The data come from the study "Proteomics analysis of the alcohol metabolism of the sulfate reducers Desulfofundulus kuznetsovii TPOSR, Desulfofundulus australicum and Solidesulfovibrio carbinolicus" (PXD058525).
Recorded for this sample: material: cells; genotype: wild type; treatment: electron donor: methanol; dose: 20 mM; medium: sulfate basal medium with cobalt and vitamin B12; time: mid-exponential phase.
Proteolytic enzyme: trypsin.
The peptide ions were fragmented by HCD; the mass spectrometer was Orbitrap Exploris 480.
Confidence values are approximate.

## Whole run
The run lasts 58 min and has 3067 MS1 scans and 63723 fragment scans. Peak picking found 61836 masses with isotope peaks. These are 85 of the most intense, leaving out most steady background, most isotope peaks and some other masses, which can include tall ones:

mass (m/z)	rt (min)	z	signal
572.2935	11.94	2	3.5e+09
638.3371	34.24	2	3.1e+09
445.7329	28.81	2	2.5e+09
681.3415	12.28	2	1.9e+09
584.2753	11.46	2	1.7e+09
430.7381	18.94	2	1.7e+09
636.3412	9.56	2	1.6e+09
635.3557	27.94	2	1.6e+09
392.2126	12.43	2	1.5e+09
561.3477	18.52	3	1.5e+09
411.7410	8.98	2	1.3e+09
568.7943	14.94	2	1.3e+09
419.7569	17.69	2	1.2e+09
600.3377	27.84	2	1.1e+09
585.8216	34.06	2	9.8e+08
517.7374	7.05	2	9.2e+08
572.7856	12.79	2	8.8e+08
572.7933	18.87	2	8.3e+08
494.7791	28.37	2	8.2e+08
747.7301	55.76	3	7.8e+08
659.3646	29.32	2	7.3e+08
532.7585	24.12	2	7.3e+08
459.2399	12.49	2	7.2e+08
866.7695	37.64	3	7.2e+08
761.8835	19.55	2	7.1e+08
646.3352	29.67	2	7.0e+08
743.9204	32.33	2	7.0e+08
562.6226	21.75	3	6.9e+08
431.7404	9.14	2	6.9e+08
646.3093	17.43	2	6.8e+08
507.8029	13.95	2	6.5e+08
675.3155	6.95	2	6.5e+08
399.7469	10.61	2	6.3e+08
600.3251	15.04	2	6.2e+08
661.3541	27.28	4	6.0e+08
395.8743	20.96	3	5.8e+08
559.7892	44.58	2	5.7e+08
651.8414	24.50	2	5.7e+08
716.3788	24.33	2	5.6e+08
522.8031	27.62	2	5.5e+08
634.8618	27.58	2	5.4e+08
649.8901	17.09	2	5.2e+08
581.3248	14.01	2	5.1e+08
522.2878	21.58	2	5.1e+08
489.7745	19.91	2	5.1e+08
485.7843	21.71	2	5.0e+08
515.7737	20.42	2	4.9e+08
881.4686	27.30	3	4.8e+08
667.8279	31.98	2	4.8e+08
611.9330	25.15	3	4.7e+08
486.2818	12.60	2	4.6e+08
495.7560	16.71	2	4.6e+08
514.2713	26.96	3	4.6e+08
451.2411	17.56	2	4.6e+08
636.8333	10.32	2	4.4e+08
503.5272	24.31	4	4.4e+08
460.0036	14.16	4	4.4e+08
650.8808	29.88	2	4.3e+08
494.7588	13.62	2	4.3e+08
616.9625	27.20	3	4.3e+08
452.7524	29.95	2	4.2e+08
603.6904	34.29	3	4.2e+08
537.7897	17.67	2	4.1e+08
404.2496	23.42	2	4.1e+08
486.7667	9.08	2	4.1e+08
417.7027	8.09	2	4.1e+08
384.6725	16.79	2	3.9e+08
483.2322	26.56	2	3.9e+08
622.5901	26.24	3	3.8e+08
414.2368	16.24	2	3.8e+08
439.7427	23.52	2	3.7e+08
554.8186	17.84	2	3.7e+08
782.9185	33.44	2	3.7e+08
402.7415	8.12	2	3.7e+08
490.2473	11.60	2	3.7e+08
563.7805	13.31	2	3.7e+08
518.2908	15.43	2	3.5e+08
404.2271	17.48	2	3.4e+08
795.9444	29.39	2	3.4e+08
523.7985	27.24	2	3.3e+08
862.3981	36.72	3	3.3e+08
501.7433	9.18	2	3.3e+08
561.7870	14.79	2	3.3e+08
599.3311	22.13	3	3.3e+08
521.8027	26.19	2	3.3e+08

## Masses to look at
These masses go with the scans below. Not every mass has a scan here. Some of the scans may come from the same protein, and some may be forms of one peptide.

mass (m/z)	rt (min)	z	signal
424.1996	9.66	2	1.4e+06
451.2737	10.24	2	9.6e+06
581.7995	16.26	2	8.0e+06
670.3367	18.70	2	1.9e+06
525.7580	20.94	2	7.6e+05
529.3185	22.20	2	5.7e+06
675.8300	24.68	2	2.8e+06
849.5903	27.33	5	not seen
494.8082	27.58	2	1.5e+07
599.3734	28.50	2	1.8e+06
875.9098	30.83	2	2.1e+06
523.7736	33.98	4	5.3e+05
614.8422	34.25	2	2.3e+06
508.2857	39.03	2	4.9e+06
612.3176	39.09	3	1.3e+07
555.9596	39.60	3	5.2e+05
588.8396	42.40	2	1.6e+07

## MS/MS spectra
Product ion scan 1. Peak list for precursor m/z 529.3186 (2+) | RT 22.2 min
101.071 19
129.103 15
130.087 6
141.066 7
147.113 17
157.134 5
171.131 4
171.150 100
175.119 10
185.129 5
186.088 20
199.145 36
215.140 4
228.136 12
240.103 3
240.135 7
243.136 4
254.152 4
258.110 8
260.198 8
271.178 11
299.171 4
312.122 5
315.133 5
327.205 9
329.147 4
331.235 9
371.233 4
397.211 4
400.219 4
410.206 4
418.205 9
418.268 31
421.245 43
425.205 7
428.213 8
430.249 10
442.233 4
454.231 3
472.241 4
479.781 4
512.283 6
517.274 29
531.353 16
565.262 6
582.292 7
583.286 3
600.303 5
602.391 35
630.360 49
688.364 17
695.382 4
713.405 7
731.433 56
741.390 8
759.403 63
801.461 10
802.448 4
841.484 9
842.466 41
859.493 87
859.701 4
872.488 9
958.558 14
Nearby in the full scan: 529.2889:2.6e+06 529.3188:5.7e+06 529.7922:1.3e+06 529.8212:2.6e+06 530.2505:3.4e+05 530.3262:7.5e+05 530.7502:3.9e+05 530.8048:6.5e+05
Peak labels:
ion	m/z
a2	171.150
y8	859.493
y7	731.433
y8-18(2+)	421.245
y8-17	842.466
b2	199.145
y6	602.391
y4	418.268
imm Q	101.071
y1	147.113
y5	531.353
y1-18	129.103
y9	958.558
VQ internal	228.136
y8(2+)	430.249
y8-18	841.484
b3	327.205
y3	331.235
y2	260.198
QE internal	258.110
y1-17	130.087
AL internal	185.129
AL-28 internal	157.134
QEA internal	329.147
y9(2+)	479.781
QEAL internal	442.233
Peptide call: VVQEALSAIK
Match probability: 99%
From: Radical SAM protein (C3Y92_18790, A0A4V0YRB0, Solidesulfovibrio carbinolicus)
Probable second peptide in the scan: GGALEIVNER (2+, m/z 529.29): y1 175.119, b3 186.088, b4 299.171, y3 418.205, b5 428.213, y4 517.274, y5 630.360, y6 759.403, y7 872.488

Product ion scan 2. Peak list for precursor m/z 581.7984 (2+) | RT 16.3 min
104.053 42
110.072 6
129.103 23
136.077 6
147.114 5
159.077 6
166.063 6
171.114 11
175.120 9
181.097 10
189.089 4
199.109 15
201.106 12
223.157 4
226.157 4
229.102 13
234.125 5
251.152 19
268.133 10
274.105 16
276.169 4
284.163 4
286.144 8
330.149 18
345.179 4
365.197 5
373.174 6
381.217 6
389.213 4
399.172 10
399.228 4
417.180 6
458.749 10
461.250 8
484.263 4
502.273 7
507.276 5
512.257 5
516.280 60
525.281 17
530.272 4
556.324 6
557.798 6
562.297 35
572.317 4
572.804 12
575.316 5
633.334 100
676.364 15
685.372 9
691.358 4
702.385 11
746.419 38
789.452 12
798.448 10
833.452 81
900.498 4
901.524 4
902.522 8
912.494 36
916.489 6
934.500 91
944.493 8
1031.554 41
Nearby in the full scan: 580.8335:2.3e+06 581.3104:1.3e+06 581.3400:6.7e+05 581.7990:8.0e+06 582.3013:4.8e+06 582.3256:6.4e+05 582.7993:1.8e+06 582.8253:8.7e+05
Peak labels:
ion	m/z
y6	633.334
y9	934.500
y8	833.452
y10(2+)	516.280
imm M	104.053
y10	1031.554
y7	746.419
y5	562.297
b3	330.149
PT internal	199.109
b2	229.102
a2	201.106
PT-28 internal	171.114
y9-18(2+)	458.749
PTS-18 internal	268.133
b4-18	399.172
PT-18 internal	181.097
y1	175.120
y4	461.250
PTS internal	286.144
a5	502.273
b4	417.180
y9-18	916.489
b5-18	512.257
y10-18(2+)	507.276
y7-17(2+)	365.197
b5	530.272
TS internal	189.089
y2	276.169
PTSI internal	399.228
Peptide call: MPTSIATNATR
Match probability: 99%
From: Radical SAM protein (C3Y92_18790, A0A4V0YRB0, Solidesulfovibrio carbinolicus)
Probable second peptide in the scan: TGDVITSVGGQK (2+, m/z 581.32): y1 147.114, b2 159.077, b3 274.105, b4 373.174, y4 389.213, y6 575.316, y7 676.364, y8 789.452

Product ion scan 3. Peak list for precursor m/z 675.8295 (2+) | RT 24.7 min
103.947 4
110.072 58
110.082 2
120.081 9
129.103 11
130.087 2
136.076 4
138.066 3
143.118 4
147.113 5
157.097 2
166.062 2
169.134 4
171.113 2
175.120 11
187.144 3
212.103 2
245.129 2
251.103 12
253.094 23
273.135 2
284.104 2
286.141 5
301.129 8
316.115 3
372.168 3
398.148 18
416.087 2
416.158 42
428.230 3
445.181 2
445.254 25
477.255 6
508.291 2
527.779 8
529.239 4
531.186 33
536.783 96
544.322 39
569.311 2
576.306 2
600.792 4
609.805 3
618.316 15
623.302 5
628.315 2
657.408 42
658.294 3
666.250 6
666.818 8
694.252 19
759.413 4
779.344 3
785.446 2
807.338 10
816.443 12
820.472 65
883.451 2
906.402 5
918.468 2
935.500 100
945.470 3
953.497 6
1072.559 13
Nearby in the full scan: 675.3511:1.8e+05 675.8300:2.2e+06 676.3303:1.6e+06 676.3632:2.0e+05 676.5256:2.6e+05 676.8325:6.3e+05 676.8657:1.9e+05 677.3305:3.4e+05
Peak labels:
ion	m/z
y8	935.500
y9(2+)	536.783
y7	820.472
imm H	110.072
y6	657.408
b3	416.158
y5	544.322
b4	531.186
y4	445.254
HD internal	253.094
b5	694.252
b3-18	398.148
y10(2+)	618.316
y9	1072.559
a2	251.103
y1	175.120
VG-28 internal	129.103
b6	807.338
YH internal	301.129
parent-18(2+)	666.818
y9-18(2+)	527.779
b7	906.402
imm Y	136.076
a6	779.344
y10-17(2+)	609.805
y4-17	428.230
y8-17	918.468
YH-28 internal	273.135
VG internal	157.097
Peptide call: DYHDYIVGNVR
Match probability: 99%
From: Radical SAM protein (C3Y92_18790, A0A4V0YRB0, Solidesulfovibrio carbinolicus)

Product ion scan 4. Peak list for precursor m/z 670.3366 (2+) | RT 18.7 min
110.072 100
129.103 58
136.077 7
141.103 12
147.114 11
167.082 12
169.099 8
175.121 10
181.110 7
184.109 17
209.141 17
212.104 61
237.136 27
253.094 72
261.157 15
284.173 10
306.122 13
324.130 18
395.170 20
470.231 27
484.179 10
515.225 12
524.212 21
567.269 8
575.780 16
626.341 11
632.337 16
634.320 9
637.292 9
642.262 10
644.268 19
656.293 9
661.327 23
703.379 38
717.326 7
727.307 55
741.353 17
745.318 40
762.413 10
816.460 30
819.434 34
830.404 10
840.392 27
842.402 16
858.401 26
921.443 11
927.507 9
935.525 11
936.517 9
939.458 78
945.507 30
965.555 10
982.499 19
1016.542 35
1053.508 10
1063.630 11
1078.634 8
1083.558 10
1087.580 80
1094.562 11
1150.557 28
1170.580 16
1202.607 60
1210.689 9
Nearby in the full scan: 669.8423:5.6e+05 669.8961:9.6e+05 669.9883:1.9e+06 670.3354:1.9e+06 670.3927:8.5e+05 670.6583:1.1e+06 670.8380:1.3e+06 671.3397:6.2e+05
Peak labels:
ion	m/z
imm H	110.072
y11	1087.580
b2	253.094
y12	1202.607
y7	703.379
y10	1016.542
y8	816.460
y9	945.507
parent-18(2+)	661.327
b5	524.212
b4	395.170
b3	324.130
y6	632.337
b3-18	306.122
y1	175.121
b6	637.292
Peptide call: HDAAEIASEAVAR
Match probability: 99%
From: PIG-L family deacetylase (C3Y92_09200, A0A4P6I0W2, Solidesulfovibrio carbinolicus)
Probable second peptide in the scan: KFKAEVYVLNK (2+, m/z 669.89): y1 147.114, y2 261.157, y8 935.525, b8 965.555, b9 1078.634, y10 1210.689

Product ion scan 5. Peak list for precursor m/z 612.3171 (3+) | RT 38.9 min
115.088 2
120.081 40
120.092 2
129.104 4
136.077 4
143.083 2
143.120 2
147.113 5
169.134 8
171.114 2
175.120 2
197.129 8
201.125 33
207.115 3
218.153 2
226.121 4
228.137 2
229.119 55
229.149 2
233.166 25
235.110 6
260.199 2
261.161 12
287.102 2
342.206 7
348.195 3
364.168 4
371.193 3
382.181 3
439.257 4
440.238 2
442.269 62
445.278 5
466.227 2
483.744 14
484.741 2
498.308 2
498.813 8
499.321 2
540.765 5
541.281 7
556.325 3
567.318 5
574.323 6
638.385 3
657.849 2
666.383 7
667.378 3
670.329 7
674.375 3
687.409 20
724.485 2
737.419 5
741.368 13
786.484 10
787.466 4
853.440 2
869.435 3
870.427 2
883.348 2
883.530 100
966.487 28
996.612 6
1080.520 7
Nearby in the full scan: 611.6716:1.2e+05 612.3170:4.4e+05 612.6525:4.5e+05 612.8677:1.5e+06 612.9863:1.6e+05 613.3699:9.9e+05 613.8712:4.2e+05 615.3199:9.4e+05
Peak labels:
ion	m/z
imm F	120.081
y9	966.487
a2	233.166
y9(2+)	483.744
y7	741.368
b2	261.161
y5	541.281
y10	1080.520
y6	670.329
y10(2+)	540.765
FSF-18 internal	364.168
LFS internal	348.195
y8	869.435
FSF internal	382.181
y4	440.238
y1	175.120
Peptide call: FLFSFLNPQAETGHAR
Match probability: 99%
From: Radical SAM protein (C3Y92_18790, A0A4V0YRB0, Solidesulfovibrio carbinolicus)
Probable second peptide in the scan: DLLPVLEQVAK (2+, m/z 612.87): y1 147.113, y2 218.153, b2 229.119, b3 342.206, b4 439.257, y4 445.278, y5 574.323, y6 687.409, y8 883.530, y9 996.612

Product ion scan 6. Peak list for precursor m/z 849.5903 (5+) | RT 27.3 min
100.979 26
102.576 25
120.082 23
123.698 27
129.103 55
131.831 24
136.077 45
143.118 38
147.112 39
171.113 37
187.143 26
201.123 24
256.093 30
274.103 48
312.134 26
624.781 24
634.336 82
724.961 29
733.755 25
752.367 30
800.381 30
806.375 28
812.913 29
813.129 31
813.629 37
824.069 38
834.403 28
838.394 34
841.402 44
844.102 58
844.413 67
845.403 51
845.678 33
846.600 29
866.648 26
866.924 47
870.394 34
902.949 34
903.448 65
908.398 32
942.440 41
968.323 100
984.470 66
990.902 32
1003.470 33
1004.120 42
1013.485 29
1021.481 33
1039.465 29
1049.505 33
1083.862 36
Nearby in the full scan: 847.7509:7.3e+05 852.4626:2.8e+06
Peak labels: none made
Peptide call: no peptide assigned

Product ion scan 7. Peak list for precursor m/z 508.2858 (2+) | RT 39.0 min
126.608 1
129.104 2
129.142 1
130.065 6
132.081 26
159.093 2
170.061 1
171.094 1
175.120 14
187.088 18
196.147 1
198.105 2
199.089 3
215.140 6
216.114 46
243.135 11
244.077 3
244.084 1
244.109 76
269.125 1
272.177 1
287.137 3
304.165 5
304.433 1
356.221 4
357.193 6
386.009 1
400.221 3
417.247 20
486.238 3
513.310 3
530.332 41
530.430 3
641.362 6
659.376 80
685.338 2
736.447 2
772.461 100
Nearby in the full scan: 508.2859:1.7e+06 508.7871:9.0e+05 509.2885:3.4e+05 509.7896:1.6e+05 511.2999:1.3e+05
Peak labels:
ion	m/z
y6	772.461
y5	659.376
b2	244.109
a2	216.114
y4	530.332
y3	417.247
y1	175.120
LE internal	243.135
b3	357.193
y5-18	641.362
LE-28 internal	215.140
y2	304.165
LEI internal	356.221
y3-17	400.221
y2-17	287.137
b4	486.238
y4-17	513.310
imm W	159.093
Peptide call: GWLEIIER
Match probability: 99%
From: Radical SAM protein (C3Y92_18790, A0A4V0YRB0, Solidesulfovibrio carbinolicus)

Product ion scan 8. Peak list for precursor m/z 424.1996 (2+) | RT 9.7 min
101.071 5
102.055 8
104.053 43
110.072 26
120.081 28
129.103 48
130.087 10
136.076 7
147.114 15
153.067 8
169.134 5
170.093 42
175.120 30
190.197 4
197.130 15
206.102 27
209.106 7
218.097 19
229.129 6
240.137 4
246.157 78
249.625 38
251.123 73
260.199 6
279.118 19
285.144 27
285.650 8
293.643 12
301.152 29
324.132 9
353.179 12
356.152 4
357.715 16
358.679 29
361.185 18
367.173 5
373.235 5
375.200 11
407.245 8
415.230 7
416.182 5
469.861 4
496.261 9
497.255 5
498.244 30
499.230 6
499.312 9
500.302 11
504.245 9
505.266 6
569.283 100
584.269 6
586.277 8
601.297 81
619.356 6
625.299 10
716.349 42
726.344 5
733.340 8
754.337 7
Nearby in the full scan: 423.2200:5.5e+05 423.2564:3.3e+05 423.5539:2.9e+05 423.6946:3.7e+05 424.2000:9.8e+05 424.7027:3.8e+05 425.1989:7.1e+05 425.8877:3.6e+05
Peak labels:
ion	m/z
y5	569.283
y2	246.157
a2	251.123
imm M	104.053
y6	716.349
y4(2+)	249.625
y4	498.244
y1	175.120
y6(2+)	358.679
imm F	120.081
y5(2+)	285.144
imm H	110.072
b2	279.118
y3	361.185
AHD internal	324.132
AH internal	209.106
y2-17	229.129
Peptide call: MFAHDAR
Match probability: 99%
From: PIG-L family deacetylase (C3Y92_09200, A0A4P6I0W2, Solidesulfovibrio carbinolicus)

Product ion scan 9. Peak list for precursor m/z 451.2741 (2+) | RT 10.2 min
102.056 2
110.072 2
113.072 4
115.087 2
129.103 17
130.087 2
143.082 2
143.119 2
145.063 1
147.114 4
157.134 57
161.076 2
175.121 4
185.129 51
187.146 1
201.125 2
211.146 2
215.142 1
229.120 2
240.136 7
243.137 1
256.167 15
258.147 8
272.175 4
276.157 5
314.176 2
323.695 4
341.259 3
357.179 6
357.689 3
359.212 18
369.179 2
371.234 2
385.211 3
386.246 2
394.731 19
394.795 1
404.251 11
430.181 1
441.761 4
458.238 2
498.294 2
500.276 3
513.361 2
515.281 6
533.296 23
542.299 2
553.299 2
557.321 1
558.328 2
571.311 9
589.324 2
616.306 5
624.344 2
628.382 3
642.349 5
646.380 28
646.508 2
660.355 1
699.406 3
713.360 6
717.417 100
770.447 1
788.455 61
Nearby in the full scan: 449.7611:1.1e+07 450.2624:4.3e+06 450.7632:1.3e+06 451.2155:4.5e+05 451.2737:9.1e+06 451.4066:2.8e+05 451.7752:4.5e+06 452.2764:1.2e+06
Peak labels:
ion	m/z
y6	717.417
y7	788.455
a2	157.134
b2	185.129
y5	646.380
y4	533.296
y7(2+)	394.731
y6(2+)	359.212
y1-18	129.103
b3	256.167
y3	404.251
y2-18	258.147
y4-18	515.281
y2	276.157
y1	147.114
y5(2+)	323.695
y6-18	699.406
LEKE internal	500.276
AALE internal	385.211
y1-17	130.087
AA internal	143.082
y3-18	386.246
imm E	102.056
b5	498.294
AA-28 internal	115.087
LE internal	243.137
y7-18	770.447
Peptide call: LAALEKEK
Match probability: 99%
From: Radical SAM protein (C3Y92_18790, A0A4V0YRB0, Solidesulfovibrio carbinolicus)

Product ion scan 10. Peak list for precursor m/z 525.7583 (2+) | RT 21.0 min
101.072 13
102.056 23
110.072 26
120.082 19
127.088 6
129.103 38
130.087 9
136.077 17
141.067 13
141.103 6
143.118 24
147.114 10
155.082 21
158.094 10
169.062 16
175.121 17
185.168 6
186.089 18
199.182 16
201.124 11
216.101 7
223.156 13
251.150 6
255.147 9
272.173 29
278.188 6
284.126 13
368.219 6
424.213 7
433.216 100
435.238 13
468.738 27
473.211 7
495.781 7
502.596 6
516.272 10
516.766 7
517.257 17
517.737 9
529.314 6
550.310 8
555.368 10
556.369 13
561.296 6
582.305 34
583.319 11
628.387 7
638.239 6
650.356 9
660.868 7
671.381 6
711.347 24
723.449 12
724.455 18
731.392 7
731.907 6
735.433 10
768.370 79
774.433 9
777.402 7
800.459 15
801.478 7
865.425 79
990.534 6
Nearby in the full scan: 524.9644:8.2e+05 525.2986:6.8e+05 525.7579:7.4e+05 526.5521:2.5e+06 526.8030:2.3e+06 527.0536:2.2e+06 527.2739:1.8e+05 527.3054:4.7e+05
Peak labels:
ion	m/z
y7(2+)	433.216
y7	865.425
y6	768.370
y4	582.305
y2	272.173
y5	711.347
imm E	102.056
PG internal	155.082
imm F	120.082
b2	186.089
imm Y	136.077
y1	175.121
b2-17	169.062
PGE internal	284.126
y3	435.238
a2	158.094
a3	255.147
y7-18(2+)	424.213
PG-28 internal	127.088
Peptide call: ANPGEFYPR
Match probability: 99%
From: PIG-L family deacetylase (C3Y92_09200, A0A4P6I0W2, Solidesulfovibrio carbinolicus)

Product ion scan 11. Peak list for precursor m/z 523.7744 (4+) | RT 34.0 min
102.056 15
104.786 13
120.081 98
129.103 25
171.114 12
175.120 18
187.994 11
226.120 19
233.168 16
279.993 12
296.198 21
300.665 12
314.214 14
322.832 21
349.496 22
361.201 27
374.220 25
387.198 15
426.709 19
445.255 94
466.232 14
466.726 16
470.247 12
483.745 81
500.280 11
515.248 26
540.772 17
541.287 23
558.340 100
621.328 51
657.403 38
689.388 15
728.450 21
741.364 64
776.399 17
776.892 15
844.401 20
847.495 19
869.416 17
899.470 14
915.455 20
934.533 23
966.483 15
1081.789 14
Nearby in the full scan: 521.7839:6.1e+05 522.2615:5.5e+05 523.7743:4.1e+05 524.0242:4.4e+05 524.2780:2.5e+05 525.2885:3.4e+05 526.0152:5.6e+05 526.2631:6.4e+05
Relative to scan 5, the neutral mass is about 257.14 Da heavier. Shared peaks include that scan's y1, y5, y7, y8, y9, y9(2+) and y10(2+).
Peak labels:
ion	m/z
imm F	120.081
y9(2+)	483.745
y7	741.364
y5	541.287
y9(3+)	322.832
b16-17(2+)	915.455
y8-17(2+)	426.709
y1	175.120
y10(2+)	540.772
y8	869.416
b13(2+)	776.399
b3-18	387.198
y9	966.483
a1	102.056
b7	899.470
b4-18	500.280
Peptide call: EKFLFSFLNPQAETGHAR
Match probability: 90%
From: Radical SAM protein (C3Y92_18790, A0A4V0YRB0, Solidesulfovibrio carbinolicus)

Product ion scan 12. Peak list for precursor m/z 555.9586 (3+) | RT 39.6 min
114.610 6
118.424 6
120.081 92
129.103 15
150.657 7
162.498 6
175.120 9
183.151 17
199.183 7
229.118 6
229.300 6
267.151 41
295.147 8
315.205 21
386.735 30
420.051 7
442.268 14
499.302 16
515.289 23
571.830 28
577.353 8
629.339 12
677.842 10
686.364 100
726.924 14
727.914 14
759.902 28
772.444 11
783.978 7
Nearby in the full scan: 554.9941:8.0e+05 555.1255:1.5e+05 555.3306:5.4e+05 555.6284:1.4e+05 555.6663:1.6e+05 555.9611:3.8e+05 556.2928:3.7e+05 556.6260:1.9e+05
Peak labels:
ion	m/z
y12(2+)	686.364
imm F	120.081
a2	267.151
y6(2+)	386.735
y13(2+)	759.902
y10(2+)	571.830
y9(2+)	515.289
y11(2+)	629.339
y12-17(2+)	677.842
y1	175.120
b2	295.147
DI internal	229.118
Peptide call: FFNDIAADWAALRR
Match probability: 99%
From: ArsR family transcriptional regulator (C3Y92_01410, A0A4P6HGA2, Solidesulfovibrio carbinolicus)

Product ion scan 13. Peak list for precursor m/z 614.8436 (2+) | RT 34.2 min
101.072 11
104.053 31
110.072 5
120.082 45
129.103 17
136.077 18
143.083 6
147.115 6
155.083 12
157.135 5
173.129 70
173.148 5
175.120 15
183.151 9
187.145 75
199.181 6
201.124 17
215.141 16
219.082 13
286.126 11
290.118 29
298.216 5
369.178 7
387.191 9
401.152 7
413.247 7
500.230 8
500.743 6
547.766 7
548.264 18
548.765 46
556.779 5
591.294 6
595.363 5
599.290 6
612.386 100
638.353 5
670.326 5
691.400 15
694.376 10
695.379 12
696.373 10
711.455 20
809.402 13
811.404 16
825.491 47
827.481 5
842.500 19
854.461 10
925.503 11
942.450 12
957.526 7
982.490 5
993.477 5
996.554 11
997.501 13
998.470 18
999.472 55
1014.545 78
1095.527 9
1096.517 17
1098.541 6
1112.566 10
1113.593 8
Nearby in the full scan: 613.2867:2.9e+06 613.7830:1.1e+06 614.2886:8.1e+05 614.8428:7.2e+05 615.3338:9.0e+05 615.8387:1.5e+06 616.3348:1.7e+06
Peak labels:
ion	m/z
y5	612.386
y9	1014.545
a2	187.145
imm M	104.053
y6	711.455
y7	842.500
b2	215.141
y1	175.120
b4	387.191
y8	957.526
b4-18	369.178
b6-18	599.290
y5-17	595.363
Peptide call: TLGDMVPILNR
Match probability: 99%
From: Acetyl-CoA synthase (SAMN02745219_00984, A0A1M6DNG1, Desulfofundulus thermosubterraneus)

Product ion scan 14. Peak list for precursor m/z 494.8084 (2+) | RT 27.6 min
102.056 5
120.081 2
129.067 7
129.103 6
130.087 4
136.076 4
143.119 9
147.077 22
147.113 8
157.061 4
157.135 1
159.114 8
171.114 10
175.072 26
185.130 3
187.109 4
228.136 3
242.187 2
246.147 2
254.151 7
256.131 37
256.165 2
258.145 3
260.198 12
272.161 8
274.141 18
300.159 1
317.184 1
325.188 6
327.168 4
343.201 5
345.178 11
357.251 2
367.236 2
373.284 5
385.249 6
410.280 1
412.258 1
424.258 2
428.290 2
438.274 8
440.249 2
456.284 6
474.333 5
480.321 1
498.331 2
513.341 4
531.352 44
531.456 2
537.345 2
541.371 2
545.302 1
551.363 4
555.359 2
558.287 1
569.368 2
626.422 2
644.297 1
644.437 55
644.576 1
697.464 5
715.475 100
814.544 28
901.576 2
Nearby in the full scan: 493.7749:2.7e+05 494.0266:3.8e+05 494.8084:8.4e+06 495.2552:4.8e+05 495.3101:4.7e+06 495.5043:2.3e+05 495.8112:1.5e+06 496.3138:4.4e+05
Peak labels:
ion	m/z
y7	715.475
y6	644.437
y5	531.352
b3-18	256.131
y8	814.544
b2	175.072
a2	147.077
b3	274.141
y2	260.198
b4	345.178
VA internal	171.114
VA-28 internal	143.119
y1	147.113
SV-28 internal	159.114
LGT internal	272.161
LGT-18 internal	254.151
LGTI internal	385.249
y1-18	129.103
ALGT internal	343.201
y3	373.284
y4	474.333
y7-18	697.464
b2-18	157.061
y1-17	130.087
SV internal	187.109
b4-18	327.168
y5-18	513.341
SVA internal	258.145
AL internal	185.130
y9	901.576
b5-18	440.249
y6-18	626.422
y2-18	242.187
a3	246.147
AL-28 internal	157.135
a4	317.184
Peptide call: SSVALGTILK
Match probability: 99%
From: Radical SAM protein (C3Y92_18790, A0A4V0YRB0, Solidesulfovibrio carbinolicus)

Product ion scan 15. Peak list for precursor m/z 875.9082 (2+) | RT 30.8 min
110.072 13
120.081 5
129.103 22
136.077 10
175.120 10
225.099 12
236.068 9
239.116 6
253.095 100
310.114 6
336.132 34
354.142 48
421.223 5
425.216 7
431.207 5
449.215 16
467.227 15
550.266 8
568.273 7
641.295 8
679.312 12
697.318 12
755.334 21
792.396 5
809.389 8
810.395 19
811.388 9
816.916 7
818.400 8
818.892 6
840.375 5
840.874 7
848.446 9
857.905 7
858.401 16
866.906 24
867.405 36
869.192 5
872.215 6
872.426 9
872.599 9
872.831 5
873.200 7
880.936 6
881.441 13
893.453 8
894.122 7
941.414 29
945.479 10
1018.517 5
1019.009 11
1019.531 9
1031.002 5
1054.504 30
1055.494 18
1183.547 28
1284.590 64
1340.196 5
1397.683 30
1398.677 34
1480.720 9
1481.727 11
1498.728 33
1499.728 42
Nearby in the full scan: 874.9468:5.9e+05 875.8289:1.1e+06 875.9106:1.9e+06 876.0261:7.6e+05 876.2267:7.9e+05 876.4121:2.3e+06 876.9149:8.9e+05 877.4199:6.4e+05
Peak labels:
ion	m/z
b2	253.095
y10	1284.590
b3	354.142
y12 isotope	1499.728
parent-17(2+)	867.405
y11 isotope	1398.677
b3-18	336.132
y12	1498.728
y11	1397.683
y8	1054.504
y7	941.414
y9	1183.547
parent-18(2+)	866.906
y6	755.334
b7	810.395
b4-18	449.215
b4	467.227
imm H	110.072
b6	697.318
a2	225.099
b6-18	679.312
y12-18 isotope	1481.727
y1	175.120
imm Y	136.077
y12-18	1480.720
y13(2+)	818.400
y5	641.295
y13-18(2+)	809.389
b5-18	550.266
y3	425.216
b5	568.273
HT internal	239.116
b7-18	792.396
Peptide call: DHTITELWNSESYR
Match probability: 99%
From: Radical SAM protein (C3Y92_18790, A0A4V0YRB0, Solidesulfovibrio carbinolicus)

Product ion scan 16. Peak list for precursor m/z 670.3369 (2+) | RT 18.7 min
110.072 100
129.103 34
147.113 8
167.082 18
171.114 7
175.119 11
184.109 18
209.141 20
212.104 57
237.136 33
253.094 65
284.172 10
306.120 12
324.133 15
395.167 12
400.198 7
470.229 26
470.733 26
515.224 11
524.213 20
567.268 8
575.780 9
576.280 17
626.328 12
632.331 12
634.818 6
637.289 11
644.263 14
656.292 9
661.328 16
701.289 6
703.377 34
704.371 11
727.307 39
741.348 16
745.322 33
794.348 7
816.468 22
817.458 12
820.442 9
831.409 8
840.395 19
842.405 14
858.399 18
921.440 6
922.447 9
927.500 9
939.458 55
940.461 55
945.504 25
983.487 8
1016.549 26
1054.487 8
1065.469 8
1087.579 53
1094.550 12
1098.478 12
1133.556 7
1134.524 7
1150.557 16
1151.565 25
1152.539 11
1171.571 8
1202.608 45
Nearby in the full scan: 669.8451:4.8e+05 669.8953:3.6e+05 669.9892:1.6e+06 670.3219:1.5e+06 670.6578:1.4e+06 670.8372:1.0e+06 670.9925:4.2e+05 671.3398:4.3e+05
Same precursor as scan 4 and at about the same time. The peaks in common include scan 4's y1, y6, y7, y8, y9, y10, y11 and y12.
Peak labels:
ion	m/z
imm H	110.072
b2	253.094
y11	1087.579
y12	1202.608
y7	703.377
y10	1016.549
y9	945.504
y8	816.468
b5	524.213
parent-18(2+)	661.328
b3	324.133
b4	395.167
y6	632.331
b3-18	306.120
y1	175.119
b6	637.289
y9-18	927.500
Peptide call: HDAAEIASEAVAR
Match probability: 99%
From: PIG-L family deacetylase (C3Y92_09200, A0A4P6I0W2, Solidesulfovibrio carbinolicus)

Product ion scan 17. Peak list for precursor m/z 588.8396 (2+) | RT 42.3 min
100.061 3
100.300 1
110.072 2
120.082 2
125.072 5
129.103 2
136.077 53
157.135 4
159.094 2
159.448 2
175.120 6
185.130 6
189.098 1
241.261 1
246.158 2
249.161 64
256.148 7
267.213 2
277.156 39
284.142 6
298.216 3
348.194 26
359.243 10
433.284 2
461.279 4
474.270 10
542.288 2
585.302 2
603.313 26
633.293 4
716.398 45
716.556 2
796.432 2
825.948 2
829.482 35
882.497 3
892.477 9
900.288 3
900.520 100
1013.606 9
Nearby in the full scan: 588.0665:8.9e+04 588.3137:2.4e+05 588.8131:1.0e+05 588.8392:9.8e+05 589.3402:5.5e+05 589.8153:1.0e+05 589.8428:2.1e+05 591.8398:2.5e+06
Peak labels:
ion	m/z
y8	900.520
a2	249.161
imm Y	136.077
y6	716.398
b2	277.156
y7	829.482
b3	348.194
y5	603.313
y4	474.270
y3	359.243
y9	1013.606
y1	175.120
LA internal	185.130
b4	461.279
LA-28 internal	157.135
LAL internal	298.216
a4	433.284
y2	246.158
y5-18	585.302
Peptide call: YLALLEDLAR
Match probability: 99%
From: Radical SAM protein (C3Y92_18790, A0A4V0YRB0, Solidesulfovibrio carbinolicus)

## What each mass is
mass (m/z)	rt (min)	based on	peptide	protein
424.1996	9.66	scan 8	MFAHDAR	PIG-L family deacetylase (A0A4P6I0W2)
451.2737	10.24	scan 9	LAALEKEK	Radical SAM protein (A0A4V0YRB0)
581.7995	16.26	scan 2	MPTSIATNATR	Radical SAM protein (A0A4V0YRB0)
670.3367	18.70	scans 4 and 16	HDAAEIASEAVAR	PIG-L family deacetylase (A0A4P6I0W2)
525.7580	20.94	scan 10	ANPGEFYPR	PIG-L family deacetylase (A0A4P6I0W2)
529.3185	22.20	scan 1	VVQEALSAIK	Radical SAM protein (A0A4V0YRB0)
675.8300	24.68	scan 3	DYHDYIVGNVR	Radical SAM protein (A0A4V0YRB0)
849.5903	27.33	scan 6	no label	-
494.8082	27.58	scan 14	SSVALGTILK	Radical SAM protein (A0A4V0YRB0)
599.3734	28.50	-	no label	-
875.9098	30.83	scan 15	DHTITELWNSESYR	Radical SAM protein (A0A4V0YRB0)
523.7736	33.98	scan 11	EKFLFSFLNPQAETGHAR	Radical SAM protein (A0A4V0YRB0)
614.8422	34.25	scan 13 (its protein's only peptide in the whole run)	TLGDMVPILNR	Acetyl-CoA synthase (A0A1M6DNG1) (rests on one peptide)
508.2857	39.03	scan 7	GWLEIIER	Radical SAM protein (A0A4V0YRB0)
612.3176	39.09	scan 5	FLFSFLNPQAETGHAR	Radical SAM protein (A0A4V0YRB0)
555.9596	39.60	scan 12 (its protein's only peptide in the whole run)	FFNDIAADWAALRR	ArsR family transcriptional regulator (A0A4P6HGA2) (rests on one peptide)
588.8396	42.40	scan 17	YLALLEDLAR	Radical SAM protein (A0A4V0YRB0)

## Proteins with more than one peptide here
- Scans 1, 2, 3, 5, 7, 9, 11, 14, 15 and 17: 10 peptides of Radical SAM protein (C3Y92_18790, A0A4V0YRB0, Solidesulfovibrio carbinolicus). These scans cover residues 5-14, 29-52, 99-108, 127-134, 140-150, 193-202 and 356-380 of its 404 residues.
- Scans 4, 8, 10 and 16: 3 peptides of PIG-L family deacetylase (C3Y92_09200, A0A4P6I0W2, Solidesulfovibrio carbinolicus). These scans cover residues 1-7, 51-63 and 143-151 of its 239 residues.